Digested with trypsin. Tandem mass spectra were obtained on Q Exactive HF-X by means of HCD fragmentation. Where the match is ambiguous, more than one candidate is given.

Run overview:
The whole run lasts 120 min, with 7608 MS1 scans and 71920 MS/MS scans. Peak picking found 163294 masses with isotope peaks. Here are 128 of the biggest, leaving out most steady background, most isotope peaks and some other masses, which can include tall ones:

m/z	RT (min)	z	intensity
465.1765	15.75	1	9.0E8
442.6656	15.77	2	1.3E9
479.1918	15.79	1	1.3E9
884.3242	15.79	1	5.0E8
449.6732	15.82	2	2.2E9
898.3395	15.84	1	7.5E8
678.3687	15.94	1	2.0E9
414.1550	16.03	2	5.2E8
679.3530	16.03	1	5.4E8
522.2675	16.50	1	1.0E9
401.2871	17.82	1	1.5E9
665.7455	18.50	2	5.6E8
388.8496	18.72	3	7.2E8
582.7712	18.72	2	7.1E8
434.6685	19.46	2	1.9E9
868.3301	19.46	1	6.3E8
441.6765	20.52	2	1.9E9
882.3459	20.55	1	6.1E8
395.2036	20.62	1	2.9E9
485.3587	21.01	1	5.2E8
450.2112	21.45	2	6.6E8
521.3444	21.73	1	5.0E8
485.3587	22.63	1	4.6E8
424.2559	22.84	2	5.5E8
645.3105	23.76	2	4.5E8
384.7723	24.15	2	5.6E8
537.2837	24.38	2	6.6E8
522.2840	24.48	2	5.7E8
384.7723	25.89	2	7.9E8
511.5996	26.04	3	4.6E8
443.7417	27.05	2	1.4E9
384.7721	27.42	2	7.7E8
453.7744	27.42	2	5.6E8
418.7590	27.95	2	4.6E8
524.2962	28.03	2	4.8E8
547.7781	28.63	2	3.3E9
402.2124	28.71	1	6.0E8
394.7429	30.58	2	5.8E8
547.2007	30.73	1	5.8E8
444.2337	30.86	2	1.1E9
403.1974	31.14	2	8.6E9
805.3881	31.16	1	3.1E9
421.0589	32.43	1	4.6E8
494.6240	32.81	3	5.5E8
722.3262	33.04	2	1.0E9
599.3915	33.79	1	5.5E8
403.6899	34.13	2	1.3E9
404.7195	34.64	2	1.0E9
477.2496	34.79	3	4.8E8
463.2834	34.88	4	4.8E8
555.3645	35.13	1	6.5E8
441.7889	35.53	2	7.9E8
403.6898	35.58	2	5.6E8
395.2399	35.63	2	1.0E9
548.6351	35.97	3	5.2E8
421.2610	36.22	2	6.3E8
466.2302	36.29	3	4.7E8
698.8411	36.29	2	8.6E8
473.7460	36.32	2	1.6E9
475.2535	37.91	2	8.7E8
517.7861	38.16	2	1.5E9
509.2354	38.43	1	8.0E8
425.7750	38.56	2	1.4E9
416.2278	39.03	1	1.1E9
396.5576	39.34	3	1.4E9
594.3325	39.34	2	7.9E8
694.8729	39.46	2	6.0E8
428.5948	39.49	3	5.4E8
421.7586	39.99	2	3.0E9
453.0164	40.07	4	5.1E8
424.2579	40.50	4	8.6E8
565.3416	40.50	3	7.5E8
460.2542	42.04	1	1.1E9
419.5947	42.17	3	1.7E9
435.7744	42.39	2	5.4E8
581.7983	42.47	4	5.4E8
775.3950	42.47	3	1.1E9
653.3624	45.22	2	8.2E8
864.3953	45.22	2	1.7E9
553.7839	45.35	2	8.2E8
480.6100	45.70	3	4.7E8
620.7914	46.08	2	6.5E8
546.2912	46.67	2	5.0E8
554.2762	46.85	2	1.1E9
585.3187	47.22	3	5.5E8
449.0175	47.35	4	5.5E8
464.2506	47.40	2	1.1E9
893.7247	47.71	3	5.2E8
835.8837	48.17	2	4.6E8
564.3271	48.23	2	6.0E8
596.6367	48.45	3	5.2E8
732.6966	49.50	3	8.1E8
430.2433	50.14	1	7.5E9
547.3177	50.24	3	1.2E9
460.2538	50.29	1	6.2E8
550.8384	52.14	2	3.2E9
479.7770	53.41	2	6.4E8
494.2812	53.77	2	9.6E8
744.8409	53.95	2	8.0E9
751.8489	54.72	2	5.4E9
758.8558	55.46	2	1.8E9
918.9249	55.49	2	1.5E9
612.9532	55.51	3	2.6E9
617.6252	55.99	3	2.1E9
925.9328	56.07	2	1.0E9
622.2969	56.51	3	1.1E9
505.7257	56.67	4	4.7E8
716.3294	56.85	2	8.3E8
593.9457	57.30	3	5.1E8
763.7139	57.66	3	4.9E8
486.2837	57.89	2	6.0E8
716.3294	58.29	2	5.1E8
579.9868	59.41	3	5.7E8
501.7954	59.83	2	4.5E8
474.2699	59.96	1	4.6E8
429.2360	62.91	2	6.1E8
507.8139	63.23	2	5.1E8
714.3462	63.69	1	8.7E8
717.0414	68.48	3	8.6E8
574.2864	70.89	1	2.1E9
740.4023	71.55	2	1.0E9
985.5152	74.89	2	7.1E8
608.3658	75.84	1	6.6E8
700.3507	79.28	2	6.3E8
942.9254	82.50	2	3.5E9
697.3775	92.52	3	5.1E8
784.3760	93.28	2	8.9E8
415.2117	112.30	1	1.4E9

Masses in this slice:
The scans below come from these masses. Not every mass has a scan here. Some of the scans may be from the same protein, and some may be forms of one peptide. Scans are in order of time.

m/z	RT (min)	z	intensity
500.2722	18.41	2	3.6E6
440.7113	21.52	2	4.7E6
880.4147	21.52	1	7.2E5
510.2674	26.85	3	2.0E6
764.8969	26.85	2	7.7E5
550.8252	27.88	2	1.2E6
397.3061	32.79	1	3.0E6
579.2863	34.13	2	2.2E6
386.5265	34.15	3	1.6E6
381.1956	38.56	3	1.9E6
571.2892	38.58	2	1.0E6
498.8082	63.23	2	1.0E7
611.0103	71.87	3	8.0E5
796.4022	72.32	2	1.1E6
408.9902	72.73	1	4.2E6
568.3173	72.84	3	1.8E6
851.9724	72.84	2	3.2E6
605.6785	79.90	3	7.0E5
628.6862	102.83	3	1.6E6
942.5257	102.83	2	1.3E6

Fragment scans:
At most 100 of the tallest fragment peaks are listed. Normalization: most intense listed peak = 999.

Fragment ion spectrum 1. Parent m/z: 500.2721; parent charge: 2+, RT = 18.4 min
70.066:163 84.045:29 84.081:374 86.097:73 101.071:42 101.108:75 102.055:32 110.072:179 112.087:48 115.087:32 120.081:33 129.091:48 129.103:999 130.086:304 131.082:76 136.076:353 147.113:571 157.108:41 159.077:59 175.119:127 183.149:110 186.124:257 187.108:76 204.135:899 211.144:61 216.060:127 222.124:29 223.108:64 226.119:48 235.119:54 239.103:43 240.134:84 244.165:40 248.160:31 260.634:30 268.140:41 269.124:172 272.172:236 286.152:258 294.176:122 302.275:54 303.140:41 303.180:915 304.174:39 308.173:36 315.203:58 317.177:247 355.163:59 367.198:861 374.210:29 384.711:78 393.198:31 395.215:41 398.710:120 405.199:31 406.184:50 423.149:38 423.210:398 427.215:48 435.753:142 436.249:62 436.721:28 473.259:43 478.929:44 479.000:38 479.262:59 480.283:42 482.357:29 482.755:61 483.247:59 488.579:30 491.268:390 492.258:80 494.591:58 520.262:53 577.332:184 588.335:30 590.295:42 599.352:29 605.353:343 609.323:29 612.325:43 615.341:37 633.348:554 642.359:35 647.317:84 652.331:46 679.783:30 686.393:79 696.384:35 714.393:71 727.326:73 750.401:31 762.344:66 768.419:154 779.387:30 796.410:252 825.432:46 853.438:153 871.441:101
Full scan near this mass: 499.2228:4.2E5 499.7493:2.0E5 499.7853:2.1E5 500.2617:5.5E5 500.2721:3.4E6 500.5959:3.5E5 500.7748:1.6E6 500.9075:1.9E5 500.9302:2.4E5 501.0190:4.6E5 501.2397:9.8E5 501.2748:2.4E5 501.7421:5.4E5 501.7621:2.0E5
Proposed peptides:
#1 ERHPIYGK (confident, 99%)
Labelled peaks: {"y1-H2O": 129.103, "y2": 204.135, "y3": 367.198, "y1": 147.113, "b5": 633.348, "b3": 423.210, "prec-H2O++": 491.268, "immonium K-NH3": 84.081, "immonium Y": 136.076, "a5": 605.353, "y1-NH3": 130.086, "b2": 286.152, "y2-H2O": 186.124, "b6": 796.410, "b5++": 317.177, "y5": 577.332, "immonium H": 110.072, "b2-NH3": 269.124, "immonium P": 70.066, "a6": 768.419, "b7": 853.438, "y7++": 435.753, "b6++": 398.710, "int(PI-CO)": 183.149, "y2-NH3": 187.108, "immonium K": 101.108, "immonium L/I": 86.097, "y6": 714.393, "int(PI)": 211.144, "int(HP)": 235.119, "b4": 520.262, "b3-NH3": 406.184, "b7++": 427.215, "immonium R-NH3": 112.087, "a7": 825.432, "y4": 480.283, "a3": 395.215, "b2-H2O": 268.140, "b5-H2O": 615.341, "b5-H2O++": 308.173, "a1": 102.055, "b3-H2O": 405.199, "b6-NH3": 779.387, "b4++": 260.634, "int(PIY)": 374.210, "immonium E-H2O": 84.045}

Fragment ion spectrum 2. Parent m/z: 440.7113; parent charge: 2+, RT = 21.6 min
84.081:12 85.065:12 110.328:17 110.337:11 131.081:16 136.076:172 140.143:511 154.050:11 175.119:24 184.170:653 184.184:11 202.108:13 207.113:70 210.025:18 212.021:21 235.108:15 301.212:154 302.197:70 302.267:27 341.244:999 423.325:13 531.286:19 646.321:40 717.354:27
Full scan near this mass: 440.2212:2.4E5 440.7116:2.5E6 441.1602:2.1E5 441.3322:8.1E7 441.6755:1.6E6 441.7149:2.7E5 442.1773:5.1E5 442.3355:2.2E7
Proposed peptides:
#1 YADEQVR (probable, 90%)
Labelled peaks: {"immonium Y": 136.076, "a2": 207.113, "y5": 646.321, "y6": 717.354, "y1": 175.119, "y4": 531.286, "b2": 235.108}

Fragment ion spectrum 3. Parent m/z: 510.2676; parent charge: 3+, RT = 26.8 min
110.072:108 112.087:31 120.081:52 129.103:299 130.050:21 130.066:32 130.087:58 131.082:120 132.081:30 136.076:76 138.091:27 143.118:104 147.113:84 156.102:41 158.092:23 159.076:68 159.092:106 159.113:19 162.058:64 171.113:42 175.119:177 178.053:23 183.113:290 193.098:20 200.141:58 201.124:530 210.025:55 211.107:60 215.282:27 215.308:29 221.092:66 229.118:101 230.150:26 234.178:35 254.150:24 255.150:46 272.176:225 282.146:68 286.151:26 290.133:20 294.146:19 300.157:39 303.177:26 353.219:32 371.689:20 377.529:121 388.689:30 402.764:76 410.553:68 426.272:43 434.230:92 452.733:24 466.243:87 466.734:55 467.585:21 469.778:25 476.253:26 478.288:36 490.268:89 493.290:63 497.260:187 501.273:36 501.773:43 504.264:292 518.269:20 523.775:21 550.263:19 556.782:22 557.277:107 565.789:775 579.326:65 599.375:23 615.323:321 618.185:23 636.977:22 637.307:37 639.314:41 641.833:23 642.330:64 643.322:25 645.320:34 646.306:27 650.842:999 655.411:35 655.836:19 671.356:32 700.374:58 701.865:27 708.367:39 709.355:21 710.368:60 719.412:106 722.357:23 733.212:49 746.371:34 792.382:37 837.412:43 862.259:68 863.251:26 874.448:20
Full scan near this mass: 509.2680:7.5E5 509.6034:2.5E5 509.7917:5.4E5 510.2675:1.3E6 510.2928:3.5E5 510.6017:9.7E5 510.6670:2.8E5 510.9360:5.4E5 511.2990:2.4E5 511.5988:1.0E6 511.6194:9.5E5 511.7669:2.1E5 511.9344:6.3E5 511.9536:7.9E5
Proposed peptides:
#1 EVAVHREEIYQR (confident, 99%)
Labelled peaks: {"y10++": 650.842, "y8++": 565.789, "a2": 201.124, "y9++": 615.323, "prec-H2O+++": 504.264, "y7++": 497.260, "y1": 175.119, "immonium H": 110.072, "y8-NH3++": 557.277, "int(VA-CO)": 143.118, "b2": 229.118, "y10+++": 434.230, "y3": 466.243, "immonium Y": 136.076, "b3-H2O": 282.146, "y9+++": 410.553, "y4": 579.326, "y10-NH3++": 642.330, "b2-H2O": 211.107, "y11++": 700.374, "b8-H2O++": 466.734, "y6": 837.412, "int(VA)": 171.113, "y5": 708.367, "b3": 300.157, "immonium R-NH3": 112.087, "y2": 303.177, "y2-NH3": 286.151, "y10-H2O++": 641.833, "y1-NH3": 158.092, "y8-H2O++": 556.782, "b5-H2O": 518.269}

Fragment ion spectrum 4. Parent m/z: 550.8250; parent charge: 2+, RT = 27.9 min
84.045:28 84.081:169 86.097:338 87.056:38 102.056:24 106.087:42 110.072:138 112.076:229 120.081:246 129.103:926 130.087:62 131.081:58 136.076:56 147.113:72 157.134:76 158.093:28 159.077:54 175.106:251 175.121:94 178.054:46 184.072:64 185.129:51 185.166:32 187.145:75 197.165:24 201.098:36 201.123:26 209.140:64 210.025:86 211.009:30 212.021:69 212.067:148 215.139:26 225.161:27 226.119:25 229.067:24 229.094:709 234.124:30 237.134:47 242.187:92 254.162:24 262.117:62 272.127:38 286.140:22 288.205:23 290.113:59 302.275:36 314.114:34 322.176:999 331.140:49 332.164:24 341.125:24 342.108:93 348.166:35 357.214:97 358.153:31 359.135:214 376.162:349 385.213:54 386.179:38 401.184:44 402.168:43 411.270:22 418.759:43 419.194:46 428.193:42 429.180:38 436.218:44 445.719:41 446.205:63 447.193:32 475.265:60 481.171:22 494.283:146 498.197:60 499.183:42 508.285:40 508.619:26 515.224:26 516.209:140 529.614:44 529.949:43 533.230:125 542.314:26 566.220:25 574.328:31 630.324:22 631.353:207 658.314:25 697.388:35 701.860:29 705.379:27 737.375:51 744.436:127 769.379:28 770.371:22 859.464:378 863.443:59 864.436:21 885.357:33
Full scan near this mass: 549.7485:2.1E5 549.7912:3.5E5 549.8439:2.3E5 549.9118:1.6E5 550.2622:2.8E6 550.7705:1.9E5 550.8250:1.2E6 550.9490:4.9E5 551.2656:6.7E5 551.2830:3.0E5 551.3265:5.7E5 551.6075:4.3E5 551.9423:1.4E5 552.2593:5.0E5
Proposed peptides:
#1 LKDLGVTQAR (confident, 99%)
Labelled peaks: {"y8": 859.464, "immonium L/I": 86.097, "y6": 631.353, "immonium K-NH3": 84.081, "y9++": 494.283, "y7": 744.436, "b3": 357.214, "y1": 175.121, "b2": 242.187, "y4": 475.265, "y5": 574.328, "immonium Q-NH3": 84.045, "y1-NH3": 158.093, "b2-NH3": 225.161, "prec-NH3++": 542.314}

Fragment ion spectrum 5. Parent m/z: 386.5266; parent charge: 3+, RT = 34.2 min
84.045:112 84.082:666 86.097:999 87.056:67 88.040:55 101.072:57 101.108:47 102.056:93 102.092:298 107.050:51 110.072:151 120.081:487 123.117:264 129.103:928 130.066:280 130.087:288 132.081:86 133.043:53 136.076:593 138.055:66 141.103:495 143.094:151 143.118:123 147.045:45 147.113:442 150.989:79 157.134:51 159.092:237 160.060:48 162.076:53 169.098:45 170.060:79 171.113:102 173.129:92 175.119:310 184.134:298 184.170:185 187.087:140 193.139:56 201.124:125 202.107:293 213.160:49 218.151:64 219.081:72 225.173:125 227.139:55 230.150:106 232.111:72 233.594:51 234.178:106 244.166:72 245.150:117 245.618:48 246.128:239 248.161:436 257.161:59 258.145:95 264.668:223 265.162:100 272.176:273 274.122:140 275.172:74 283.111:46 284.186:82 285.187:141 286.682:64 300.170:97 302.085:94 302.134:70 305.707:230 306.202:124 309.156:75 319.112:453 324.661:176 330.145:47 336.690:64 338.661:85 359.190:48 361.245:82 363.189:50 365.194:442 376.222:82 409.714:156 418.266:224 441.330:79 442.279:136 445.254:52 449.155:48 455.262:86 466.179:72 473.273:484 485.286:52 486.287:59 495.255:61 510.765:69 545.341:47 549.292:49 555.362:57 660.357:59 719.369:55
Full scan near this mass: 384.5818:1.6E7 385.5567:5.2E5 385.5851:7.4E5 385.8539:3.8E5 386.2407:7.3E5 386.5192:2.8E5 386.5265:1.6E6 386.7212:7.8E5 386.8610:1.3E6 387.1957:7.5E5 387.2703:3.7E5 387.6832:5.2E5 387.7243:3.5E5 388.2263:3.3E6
Proposed peptides:
#1 M[+15.9949]YKDWGITK (confident, 99%)
Labelled peaks: {"immonium L/I": 86.097, "y1-H2O": 129.103, "immonium K-NH3": 84.082, "immonium Y": 136.076, "y1": 147.113, "prec-CH4SO+++": 365.194, "y2": 248.161, "y1-NH3": 130.087, "immonium W": 159.092, "y4": 418.266, "y4-NH3++": 201.124, "y2-H2O": 230.150, "y3": 361.245, "immonium D": 88.040, "y6": 719.369, "immonium K": 101.108, "a2": 283.111}

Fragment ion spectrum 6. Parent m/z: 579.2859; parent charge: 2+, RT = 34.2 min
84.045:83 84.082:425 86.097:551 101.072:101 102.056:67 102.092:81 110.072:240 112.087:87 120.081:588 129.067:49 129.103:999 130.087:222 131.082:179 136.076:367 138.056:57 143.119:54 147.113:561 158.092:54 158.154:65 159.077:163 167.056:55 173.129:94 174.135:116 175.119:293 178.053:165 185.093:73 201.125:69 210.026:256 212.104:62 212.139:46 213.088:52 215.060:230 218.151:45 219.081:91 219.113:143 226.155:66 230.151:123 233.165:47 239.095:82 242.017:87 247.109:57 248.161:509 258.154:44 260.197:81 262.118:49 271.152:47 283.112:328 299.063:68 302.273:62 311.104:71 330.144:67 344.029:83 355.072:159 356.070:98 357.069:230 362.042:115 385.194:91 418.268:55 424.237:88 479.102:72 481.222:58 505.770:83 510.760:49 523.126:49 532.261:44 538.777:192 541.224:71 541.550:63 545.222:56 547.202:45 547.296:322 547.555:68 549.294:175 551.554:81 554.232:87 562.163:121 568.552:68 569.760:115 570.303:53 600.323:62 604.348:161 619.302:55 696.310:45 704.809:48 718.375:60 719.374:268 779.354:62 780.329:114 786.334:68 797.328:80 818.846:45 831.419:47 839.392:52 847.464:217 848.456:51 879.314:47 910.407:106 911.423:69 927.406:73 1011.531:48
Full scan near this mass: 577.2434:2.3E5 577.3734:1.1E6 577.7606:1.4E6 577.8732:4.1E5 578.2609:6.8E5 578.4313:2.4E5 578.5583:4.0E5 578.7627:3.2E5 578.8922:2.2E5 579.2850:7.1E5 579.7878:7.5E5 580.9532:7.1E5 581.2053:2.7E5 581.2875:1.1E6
The same neutral mass as scan 5, in a different charge state and at about the same time. The peaks in common include that scan's y1, y2, y4 and y6.
Proposed peptides:
#1 M[+15.9949]YKDWGITK (confident, 99%)
Labelled peaks: {"y1-H2O": 129.103, "y1": 147.113, "immonium L/I": 86.097, "y2": 248.161, "immonium K-NH3": 84.082, "immonium Y": 136.076, "a2": 283.112, "y6": 719.374, "y1-NH3": 130.087, "y7": 847.464, "y5": 604.348, "y2-H2O": 230.151, "b7": 910.407, "y7++": 424.237, "b4": 554.232, "y8++": 505.770, "b6": 797.328, "b2": 311.104, "y4-NH3++": 201.125, "b2-CH4SO": 247.109, "y4": 418.268}

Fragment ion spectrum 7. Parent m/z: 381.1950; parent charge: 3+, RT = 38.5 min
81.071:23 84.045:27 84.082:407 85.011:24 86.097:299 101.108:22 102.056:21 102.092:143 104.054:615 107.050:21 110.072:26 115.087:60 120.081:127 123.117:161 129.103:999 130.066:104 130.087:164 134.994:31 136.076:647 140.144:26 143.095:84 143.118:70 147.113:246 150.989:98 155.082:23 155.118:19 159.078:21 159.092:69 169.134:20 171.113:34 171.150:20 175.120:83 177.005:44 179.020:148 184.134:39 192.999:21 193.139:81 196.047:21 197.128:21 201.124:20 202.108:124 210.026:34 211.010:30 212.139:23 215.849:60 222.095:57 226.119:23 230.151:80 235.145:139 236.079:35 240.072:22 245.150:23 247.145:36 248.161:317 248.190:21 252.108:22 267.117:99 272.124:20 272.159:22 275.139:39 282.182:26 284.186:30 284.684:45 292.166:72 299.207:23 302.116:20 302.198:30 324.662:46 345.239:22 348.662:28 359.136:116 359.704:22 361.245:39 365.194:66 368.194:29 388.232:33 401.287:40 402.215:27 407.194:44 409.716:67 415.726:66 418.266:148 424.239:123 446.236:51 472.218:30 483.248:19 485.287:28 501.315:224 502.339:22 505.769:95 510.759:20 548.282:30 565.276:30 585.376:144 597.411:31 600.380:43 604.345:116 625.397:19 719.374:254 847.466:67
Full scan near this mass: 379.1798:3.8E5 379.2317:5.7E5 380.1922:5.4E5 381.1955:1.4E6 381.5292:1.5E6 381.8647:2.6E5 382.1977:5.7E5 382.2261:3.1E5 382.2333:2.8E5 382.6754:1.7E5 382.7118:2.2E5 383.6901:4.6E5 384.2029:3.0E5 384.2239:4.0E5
Relative to scan 6, the neutral mass is about 15.99 Da lighter. The peaks in common include scan 6's y1, y2, y4, y5, y6, y7, y7++ and y8++.
Proposed peptides:
#1 MYKDWGITK (confident, 99%)
Labelled peaks: {"y1-H2O": 129.103, "immonium Y": 136.076, "immonium M": 104.054, "immonium K-NH3": 84.082, "y2": 248.161, "immonium L/I": 86.097, "y6": 719.374, "y1": 147.113, "y1-NH3": 130.087, "y4": 418.266, "y7++": 424.239, "int(DWG)": 359.136, "y5": 604.345, "a2": 267.117, "y8++": 505.769, "y2-H2O": 230.151, "immonium W": 159.092, "y7": 847.466, "y7-NH3++": 415.726, "int(YKD)": 407.194, "y3": 361.245, "int(DWGI)": 472.218, "int(GIT)": 272.159, "immonium K": 101.108, "y4-NH3++": 201.124}

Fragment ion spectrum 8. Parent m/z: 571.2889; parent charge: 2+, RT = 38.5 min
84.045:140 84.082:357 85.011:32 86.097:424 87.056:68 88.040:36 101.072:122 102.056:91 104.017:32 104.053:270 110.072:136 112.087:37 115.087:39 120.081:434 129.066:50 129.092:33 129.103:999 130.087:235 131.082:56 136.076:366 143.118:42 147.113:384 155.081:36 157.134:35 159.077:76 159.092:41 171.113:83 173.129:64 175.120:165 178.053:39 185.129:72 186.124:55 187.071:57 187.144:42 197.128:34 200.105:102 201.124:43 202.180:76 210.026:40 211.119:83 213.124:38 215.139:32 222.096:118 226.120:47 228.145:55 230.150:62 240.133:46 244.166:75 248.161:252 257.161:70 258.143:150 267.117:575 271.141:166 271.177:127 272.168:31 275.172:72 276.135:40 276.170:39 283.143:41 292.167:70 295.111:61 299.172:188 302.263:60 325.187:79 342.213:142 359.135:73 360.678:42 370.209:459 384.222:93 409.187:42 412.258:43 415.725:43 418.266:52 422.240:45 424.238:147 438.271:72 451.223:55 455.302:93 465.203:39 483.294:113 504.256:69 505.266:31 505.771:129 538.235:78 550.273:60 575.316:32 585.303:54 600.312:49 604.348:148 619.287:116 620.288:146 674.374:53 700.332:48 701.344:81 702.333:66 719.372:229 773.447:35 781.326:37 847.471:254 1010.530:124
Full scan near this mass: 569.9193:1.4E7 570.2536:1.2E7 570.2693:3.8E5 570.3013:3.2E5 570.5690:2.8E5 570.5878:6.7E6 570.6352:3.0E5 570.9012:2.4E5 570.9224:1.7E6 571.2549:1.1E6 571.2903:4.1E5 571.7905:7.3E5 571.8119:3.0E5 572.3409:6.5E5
The same neutral mass as scan 7, in a different charge state and at about the same time. Shared peaks include that scan's y1, y2, y4, y5, y6, y7, y7++ and y8++.
Proposed peptides:
#1 MYKDWGITK (confident, 99%)
Labelled peaks: {"y1-H2O": 129.103, "a2": 267.117, "immonium L/I": 86.097, "y1": 147.113, "immonium Y": 136.076, "immonium K-NH3": 84.082, "immonium M": 104.053, "y7": 847.471, "y2": 248.161, "y1-NH3": 130.087, "y6": 719.372, "y5": 604.348, "y7++": 424.238, "y8++": 505.771, "y8": 1010.530, "b4": 538.235, "int(DWG)": 359.135, "y2-H2O": 230.150, "b2": 295.111, "y4": 418.266, "y7-NH3++": 415.725, "y4-NH3++": 201.124, "immonium W": 159.092, "b6": 781.326, "immonium D": 88.040}
Looks chimeric with: ARFEDM[+15.9949]NQDYFQK [z=3] - b2 228.145, y2 275.172, y3 422.240, b4 504.256, y4 585.303, b5 619.287, y5 700.332

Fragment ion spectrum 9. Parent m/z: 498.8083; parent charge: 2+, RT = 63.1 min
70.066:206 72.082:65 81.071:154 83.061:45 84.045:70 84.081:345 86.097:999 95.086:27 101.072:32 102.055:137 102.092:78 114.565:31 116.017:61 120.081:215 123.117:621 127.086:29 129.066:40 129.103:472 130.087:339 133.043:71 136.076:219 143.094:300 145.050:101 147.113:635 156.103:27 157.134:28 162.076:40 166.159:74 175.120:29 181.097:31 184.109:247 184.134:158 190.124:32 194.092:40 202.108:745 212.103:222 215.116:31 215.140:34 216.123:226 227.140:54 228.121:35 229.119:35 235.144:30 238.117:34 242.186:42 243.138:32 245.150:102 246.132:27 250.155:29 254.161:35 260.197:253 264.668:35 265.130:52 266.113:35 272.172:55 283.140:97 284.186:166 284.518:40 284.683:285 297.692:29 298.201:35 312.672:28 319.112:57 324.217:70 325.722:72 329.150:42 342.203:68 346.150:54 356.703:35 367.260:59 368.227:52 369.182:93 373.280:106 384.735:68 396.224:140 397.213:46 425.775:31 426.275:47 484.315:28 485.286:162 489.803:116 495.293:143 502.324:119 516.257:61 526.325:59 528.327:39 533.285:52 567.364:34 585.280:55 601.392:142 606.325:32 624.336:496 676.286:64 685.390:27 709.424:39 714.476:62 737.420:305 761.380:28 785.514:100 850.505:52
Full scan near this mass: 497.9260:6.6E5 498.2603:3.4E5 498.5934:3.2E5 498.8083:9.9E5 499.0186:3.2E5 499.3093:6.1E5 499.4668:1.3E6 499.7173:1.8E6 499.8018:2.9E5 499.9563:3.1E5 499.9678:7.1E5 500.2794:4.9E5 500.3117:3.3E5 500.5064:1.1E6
Proposed peptides: unknown

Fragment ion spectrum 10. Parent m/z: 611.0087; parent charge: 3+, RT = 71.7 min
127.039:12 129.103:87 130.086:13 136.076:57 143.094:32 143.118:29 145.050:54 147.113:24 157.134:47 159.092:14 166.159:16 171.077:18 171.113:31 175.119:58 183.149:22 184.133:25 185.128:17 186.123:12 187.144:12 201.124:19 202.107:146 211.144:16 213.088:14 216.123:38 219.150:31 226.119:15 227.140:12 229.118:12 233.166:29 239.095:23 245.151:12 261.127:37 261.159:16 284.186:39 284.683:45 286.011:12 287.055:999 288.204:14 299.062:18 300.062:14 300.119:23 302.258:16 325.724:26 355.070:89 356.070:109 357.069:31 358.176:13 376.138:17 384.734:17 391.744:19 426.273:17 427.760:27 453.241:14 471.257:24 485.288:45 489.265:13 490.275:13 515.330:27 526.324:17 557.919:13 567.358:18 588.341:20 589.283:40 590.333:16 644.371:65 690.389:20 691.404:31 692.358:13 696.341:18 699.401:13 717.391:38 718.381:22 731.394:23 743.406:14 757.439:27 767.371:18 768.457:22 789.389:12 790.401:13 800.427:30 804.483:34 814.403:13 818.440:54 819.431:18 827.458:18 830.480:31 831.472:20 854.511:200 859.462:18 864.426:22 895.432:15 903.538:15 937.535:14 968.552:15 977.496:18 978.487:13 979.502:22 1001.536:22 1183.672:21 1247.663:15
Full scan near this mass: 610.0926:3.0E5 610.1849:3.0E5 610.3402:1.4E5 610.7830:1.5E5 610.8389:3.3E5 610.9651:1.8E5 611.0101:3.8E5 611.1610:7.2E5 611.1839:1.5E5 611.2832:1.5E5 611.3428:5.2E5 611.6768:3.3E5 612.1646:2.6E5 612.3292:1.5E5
Proposed peptides:
#1 IGDGKIFVM[+15.9949]PLEQVIR (confident, 99%)
Labelled peaks: {"y7": 854.511, "y5": 644.371, "y1": 175.119, "b8": 830.480, "b2": 171.113, "a2": 143.118, "y7++": 427.760, "y4": 515.330, "b5": 471.257, "y8": 1001.536, "y15++": 859.462, "y2": 288.204, "b5-H2O": 453.241, "b9++": 489.265}

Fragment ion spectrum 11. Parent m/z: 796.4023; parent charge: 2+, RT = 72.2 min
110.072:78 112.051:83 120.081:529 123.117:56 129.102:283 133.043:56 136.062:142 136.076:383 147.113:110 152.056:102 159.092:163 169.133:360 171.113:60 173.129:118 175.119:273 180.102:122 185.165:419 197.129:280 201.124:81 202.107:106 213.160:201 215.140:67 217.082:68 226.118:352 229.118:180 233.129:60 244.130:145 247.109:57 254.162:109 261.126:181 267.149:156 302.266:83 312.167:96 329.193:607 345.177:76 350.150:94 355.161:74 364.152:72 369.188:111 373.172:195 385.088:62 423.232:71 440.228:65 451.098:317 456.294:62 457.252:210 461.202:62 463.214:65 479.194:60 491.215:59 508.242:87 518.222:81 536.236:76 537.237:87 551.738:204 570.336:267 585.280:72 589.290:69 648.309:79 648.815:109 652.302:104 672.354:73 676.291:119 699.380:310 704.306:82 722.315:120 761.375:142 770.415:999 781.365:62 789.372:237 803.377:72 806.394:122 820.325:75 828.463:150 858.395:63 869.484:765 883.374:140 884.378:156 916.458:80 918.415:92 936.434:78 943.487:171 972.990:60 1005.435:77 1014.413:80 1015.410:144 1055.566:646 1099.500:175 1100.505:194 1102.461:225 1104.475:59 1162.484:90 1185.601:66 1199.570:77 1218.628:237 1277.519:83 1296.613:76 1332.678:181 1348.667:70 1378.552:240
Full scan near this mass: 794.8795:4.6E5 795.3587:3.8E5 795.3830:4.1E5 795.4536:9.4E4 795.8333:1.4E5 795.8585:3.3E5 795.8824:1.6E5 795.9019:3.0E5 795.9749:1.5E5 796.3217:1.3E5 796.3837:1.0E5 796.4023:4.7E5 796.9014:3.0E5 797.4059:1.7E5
Proposed peptides:
#1 GSVEYWVAEIQPGR as its M+1 isotope (confident, 99%)
Labelled peaks: {"y7": 770.415, "y8": 869.484, "y9": 1055.566, "y3": 329.193, "immonium Y": 136.076, "b3-H2O": 226.118, "y6": 699.380, "y1": 175.119, "y5": 570.336, "y10": 1218.628, "y4": 457.252, "b4": 373.172, "immonium W": 159.092, "b3": 244.130, "b6": 722.315, "y3-NH3": 312.167, "a5": 508.242, "b5 isotope": 537.237, "b6-H2O": 704.306, "b5-H2O": 518.222, "a4": 345.177, "b5": 536.236, "b4-H2O": 355.161, "b7-H2O": 803.377, "y4-NH3": 440.228, "int(EYW)": 479.194}

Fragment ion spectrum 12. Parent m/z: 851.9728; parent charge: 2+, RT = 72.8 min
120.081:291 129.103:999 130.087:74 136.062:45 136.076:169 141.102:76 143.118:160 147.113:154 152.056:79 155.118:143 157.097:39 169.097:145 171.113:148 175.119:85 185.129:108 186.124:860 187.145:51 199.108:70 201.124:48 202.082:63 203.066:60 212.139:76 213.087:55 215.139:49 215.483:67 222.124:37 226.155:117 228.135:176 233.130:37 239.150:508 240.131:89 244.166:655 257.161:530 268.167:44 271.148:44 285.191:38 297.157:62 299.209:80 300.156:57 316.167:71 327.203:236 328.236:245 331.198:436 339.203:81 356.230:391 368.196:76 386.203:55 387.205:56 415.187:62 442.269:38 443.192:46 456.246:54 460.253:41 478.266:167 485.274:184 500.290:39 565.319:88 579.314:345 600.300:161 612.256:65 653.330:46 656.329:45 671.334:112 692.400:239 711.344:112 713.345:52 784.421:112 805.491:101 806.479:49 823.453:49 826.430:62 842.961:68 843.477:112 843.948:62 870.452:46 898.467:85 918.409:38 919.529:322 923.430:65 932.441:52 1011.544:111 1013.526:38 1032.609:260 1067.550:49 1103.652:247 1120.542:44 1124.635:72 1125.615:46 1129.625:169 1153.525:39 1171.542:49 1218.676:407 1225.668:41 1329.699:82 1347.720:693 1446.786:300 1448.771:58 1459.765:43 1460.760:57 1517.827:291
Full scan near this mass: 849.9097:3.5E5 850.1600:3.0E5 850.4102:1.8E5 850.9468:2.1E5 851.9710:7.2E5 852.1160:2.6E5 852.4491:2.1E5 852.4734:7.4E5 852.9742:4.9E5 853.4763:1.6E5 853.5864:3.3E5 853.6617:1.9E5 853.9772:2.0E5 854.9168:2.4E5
Proposed peptides:
#1 GKAVEDALNILTFSPK (confident, 99%)
Labelled peaks: {"y1-H2O": 129.103, "b2": 186.124, "y12": 1347.720, "y2": 244.166, "b3": 257.161, "b3-H2O": 239.150, "y3": 331.198, "y11": 1218.676, "b4": 356.230, "y5": 579.314, "y8": 919.529, "y13": 1446.786, "immonium F": 120.081, "y14": 1517.827, "y9": 1032.609, "y10": 1103.652, "a4": 328.236, "y6": 692.400, "b5": 485.274, "int(LN)": 228.135, "y4": 478.266, "b6": 600.300, "int(AV-CO)": 143.118, "y1": 147.113, "int(AV)": 171.113, "b2-NH3": 169.097, "y2-H2O": 226.155, "b8": 784.421, "b7": 671.334, "b10": 1011.544, "int(AL)": 185.129, "y7": 805.491, "b3-NH3": 240.131, "b9": 898.467, "y12-H2O": 1329.699, "b4-NH3": 339.203, "int(KAV)": 299.209, "y1-NH3": 130.087, "b11": 1124.635, "prec-H2O++": 842.961, "int(AVE)": 300.156, "int(LT-CO)": 187.145, "int(LT)": 215.139, "b7-H2O": 653.330, "b12": 1225.668, "y4-H2O": 460.253, "int(NILT)": 442.269}

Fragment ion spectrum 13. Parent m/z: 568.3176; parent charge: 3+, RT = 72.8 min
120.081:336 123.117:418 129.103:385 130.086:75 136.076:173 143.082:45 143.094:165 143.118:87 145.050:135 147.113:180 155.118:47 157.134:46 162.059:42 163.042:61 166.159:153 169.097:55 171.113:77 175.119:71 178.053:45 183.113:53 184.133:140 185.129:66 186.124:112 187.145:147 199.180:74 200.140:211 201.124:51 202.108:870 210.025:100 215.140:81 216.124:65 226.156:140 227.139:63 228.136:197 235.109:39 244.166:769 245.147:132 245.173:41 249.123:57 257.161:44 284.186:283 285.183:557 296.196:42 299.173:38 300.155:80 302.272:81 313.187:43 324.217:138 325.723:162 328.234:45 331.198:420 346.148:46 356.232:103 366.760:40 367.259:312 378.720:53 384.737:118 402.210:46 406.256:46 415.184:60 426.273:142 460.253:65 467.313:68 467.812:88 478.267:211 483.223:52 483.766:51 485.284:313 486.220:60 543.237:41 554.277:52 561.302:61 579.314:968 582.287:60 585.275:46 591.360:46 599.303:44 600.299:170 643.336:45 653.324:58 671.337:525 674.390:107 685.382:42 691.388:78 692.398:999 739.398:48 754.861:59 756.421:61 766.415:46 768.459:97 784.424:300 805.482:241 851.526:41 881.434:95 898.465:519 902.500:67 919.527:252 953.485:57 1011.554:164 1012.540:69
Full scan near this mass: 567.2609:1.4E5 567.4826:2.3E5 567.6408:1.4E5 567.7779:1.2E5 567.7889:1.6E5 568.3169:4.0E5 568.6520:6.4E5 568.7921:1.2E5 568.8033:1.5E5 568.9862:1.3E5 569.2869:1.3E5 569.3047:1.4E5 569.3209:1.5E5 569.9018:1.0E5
Same neutral mass as scan 12, in a different charge state and at about the same time. The peaks in common include scan 12's y1, y2, y3, y4, y5, y6, y7 and y8.
Proposed peptides:
#1 GKAVEDALNILTFSPK (confident, 99%)
Labelled peaks: {"y6": 692.398, "y5": 579.314, "y2": 244.166, "b7": 671.337, "b9": 898.465, "y3": 331.198, "y1-H2O": 129.103, "immonium F": 120.081, "b8": 784.424, "y8": 919.527, "y7": 805.482, "y4": 478.267, "int(KA)": 200.140, "int(LN)": 228.136, "y1": 147.113, "b6": 600.299, "b10": 1011.554, "int(LT-CO)": 187.145, "y2-H2O": 226.156, "b2": 186.124, "y6-H2O": 674.390, "b4": 356.232, "b9-NH3": 881.434, "int(AV-CO)": 143.118, "int(LT)": 215.140, "int(AVE)": 300.155, "int(AV)": 171.113, "y1-NH3": 130.086, "y8-NH3": 902.500, "int(AL)": 185.129, "y4-H2O": 460.253, "y2-NH3": 227.139, "a8": 756.421, "y5-H2O": 561.302, "b6-H2O": 582.287, "int(AVED)": 415.184, "b7-H2O": 653.324, "int(TF)": 249.123, "b2-NH3": 169.097, "int(AL-CO)": 157.134, "b8-H2O": 766.415, "a4": 328.234, "b3": 257.161, "y3-H2O": 313.187, "int(FS)": 235.109, "int(ALN)": 299.173}

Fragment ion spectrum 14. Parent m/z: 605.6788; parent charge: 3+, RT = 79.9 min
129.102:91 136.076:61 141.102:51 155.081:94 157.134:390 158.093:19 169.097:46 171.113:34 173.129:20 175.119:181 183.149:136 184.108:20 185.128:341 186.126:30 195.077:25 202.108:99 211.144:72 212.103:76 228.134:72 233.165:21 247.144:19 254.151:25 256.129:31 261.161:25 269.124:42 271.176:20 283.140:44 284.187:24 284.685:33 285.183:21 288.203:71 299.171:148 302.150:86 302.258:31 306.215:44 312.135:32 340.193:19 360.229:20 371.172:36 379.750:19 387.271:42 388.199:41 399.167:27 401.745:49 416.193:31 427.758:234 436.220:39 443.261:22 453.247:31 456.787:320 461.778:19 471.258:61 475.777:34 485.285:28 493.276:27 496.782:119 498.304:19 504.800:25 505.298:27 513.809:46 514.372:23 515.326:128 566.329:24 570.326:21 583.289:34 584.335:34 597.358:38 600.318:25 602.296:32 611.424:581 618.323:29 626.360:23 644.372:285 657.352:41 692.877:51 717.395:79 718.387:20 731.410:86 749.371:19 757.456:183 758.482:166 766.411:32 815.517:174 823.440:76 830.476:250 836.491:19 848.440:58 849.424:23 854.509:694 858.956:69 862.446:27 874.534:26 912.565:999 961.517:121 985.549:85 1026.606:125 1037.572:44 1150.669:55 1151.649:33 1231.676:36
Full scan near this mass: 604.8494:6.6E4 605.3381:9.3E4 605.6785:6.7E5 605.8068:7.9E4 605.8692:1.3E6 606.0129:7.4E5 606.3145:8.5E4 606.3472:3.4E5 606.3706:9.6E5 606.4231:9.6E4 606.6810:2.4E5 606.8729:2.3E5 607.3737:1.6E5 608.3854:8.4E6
Compared with scan 10, the neutral mass is about 15.99 Da lighter. The peaks in common include that scan's b5, b8, y1, y2, y4, y5, y7 and y7++. Shifted by that mass: scan 10's y8 to 985.549.
Proposed peptides:
#1 IGDGKIFVMPLEQVIR (confident, 99%)
Labelled peaks: {"y7": 854.509, "y5": 644.372, "b8": 830.476, "y7++": 427.758, "y6": 757.456, "y1": 175.119, "y4": 515.326, "b9": 961.517, "b7": 731.410, "y8": 985.549, "y2": 288.203, "b5": 471.258, "y3": 387.271, "y10": 1231.676, "b6": 584.335, "b2": 171.113, "b5-H2O": 453.247, "y8++": 493.276, "b6-H2O": 566.329, "y5-H2O": 626.360, "a5": 443.261, "y2-NH3": 271.176, "int(IFV)": 360.229, "y4-NH3": 498.304, "y7-H2O": 836.491, "y1-NH3": 158.093}
Looks chimeric with: ALNPGFPILLR [z=2] - b2 185.128, b3 299.171, y4 514.372, b6 600.318, y5 611.424, y7 815.517, y8 912.565, y9 1026.606

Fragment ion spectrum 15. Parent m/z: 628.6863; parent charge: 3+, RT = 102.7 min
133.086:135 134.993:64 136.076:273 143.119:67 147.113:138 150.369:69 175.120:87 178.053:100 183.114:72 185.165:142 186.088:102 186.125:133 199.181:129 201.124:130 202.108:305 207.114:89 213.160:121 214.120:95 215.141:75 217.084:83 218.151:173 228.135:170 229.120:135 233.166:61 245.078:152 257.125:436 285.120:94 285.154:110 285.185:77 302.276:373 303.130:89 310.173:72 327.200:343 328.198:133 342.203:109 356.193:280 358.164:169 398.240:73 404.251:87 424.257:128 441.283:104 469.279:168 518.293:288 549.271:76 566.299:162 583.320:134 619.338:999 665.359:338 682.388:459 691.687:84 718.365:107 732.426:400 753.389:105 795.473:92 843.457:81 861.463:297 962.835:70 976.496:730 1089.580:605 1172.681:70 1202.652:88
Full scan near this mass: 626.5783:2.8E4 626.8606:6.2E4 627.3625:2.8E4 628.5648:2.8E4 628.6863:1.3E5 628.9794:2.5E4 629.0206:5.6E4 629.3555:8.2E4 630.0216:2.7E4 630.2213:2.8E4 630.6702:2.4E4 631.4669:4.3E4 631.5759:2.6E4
Proposed peptides:
#1 AGQVLNVILDEITNSVAK (confident, 99%)
Labelled peaks: {"y6": 619.338, "y9": 976.496, "y10": 1089.580, "b7": 682.388, "b3": 257.125, "y7": 732.426, "int(VLN)": 327.200, "b7-NH3": 665.359, "y8": 861.463, "y5": 518.293, "b4": 356.193, "y2": 218.151, "int(QV)": 228.135, "int(LDE)": 358.164, "b5": 469.279, "b6-NH3": 566.299, "int(DE)": 245.078, "int(VL-CO)": 185.165, "y1": 147.113, "int(LD)": 229.120, "b6": 583.320, "a4": 328.198, "int(NV-CO)": 186.125, "y2-NH3": 201.124, "int(VL)": 213.160, "int(GQV)": 285.154, "int(ILD)": 342.203, "a5": 441.283, "int(GQ)": 186.088, "int(NV)": 214.120, "int(TNS-H2O)": 285.120, "b8": 795.473, "int(TNS)": 303.130, "y4": 404.251, "int(DE-CO)": 217.084, "y8-H2O": 843.457, "int(IT)": 215.141, "int(GQVL)": 398.240, "y6++": 310.173}

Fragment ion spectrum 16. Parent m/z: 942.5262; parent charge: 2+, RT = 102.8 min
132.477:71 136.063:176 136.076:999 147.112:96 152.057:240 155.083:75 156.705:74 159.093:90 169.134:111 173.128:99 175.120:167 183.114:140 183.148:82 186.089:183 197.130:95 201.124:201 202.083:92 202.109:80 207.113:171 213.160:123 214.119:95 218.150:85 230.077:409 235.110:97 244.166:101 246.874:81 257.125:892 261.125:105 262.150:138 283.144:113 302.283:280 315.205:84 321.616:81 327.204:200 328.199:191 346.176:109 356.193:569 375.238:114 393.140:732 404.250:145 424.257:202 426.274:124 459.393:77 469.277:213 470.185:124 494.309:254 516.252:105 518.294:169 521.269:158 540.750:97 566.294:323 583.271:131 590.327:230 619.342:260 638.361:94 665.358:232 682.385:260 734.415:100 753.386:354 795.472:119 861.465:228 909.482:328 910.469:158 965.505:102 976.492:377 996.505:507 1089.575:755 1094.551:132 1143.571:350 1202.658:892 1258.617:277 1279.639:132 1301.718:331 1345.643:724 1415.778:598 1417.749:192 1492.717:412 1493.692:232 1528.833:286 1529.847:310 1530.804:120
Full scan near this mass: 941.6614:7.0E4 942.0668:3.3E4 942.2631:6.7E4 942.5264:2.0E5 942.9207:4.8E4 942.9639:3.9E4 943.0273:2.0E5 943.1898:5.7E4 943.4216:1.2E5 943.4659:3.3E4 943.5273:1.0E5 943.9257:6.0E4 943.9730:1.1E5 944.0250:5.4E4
Same neutral mass as scan 15, in a different charge state and at about the same time. The peaks in common include scan 15's y1, y2, y4, y5, y6, y8, y9 and y10.
Proposed peptides:
#1 AGQVLNVILDEITNSVAK (confident, 99%)
Labelled peaks: {"b3": 257.125, "y11": 1202.658, "y10": 1089.575, "y13": 1415.778, "b4": 356.193, "y9": 976.492, "y12": 1301.718, "b6-NH3": 566.294, "y6": 619.342, "b7": 682.385, "b7-NH3": 665.358, "y8": 861.465, "b5": 469.277, "y2-NH3": 201.124, "int(VLN)": 327.204, "a4": 328.199, "y5": 518.294, "y4": 404.250, "int(VLNV)": 426.274, "b8": 795.472, "y1": 147.112, "y2": 218.150}
Looks chimeric with: NDYFSDFSGVYSQISR [z=2] - y1 175.120, b2 230.077, y2 262.150, y3 375.238, b3 393.140, y5 590.327, y6 753.386, y8 909.482, y9 996.505, y10 1143.571, y12 1345.643

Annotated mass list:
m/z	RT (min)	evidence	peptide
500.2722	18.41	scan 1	ERHPIYGK
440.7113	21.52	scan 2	YADEQVR
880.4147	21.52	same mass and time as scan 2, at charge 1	YADEQVR
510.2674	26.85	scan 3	EVAVHREEIYQR
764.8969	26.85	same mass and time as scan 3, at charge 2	EVAVHREEIYQR
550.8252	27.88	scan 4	LKDLGVTQAR
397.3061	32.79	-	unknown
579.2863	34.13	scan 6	M[+15.9949]YKDWGITK
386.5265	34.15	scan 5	M[+15.9949]YKDWGITK
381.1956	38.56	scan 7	MYKDWGITK
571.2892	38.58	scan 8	MYKDWGITK
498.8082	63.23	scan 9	unknown
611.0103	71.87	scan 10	IGDGKIFVM[+15.9949]PLEQVIR
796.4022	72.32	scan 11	GSVEYWVAEIQPGR as its M+1 isotope
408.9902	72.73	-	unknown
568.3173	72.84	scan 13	GKAVEDALNILTFSPK
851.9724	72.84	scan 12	GKAVEDALNILTFSPK
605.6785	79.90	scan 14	IGDGKIFVMPLEQVIR
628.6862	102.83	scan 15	AGQVLNVILDEITNSVAK
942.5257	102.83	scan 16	AGQVLNVILDEITNSVAK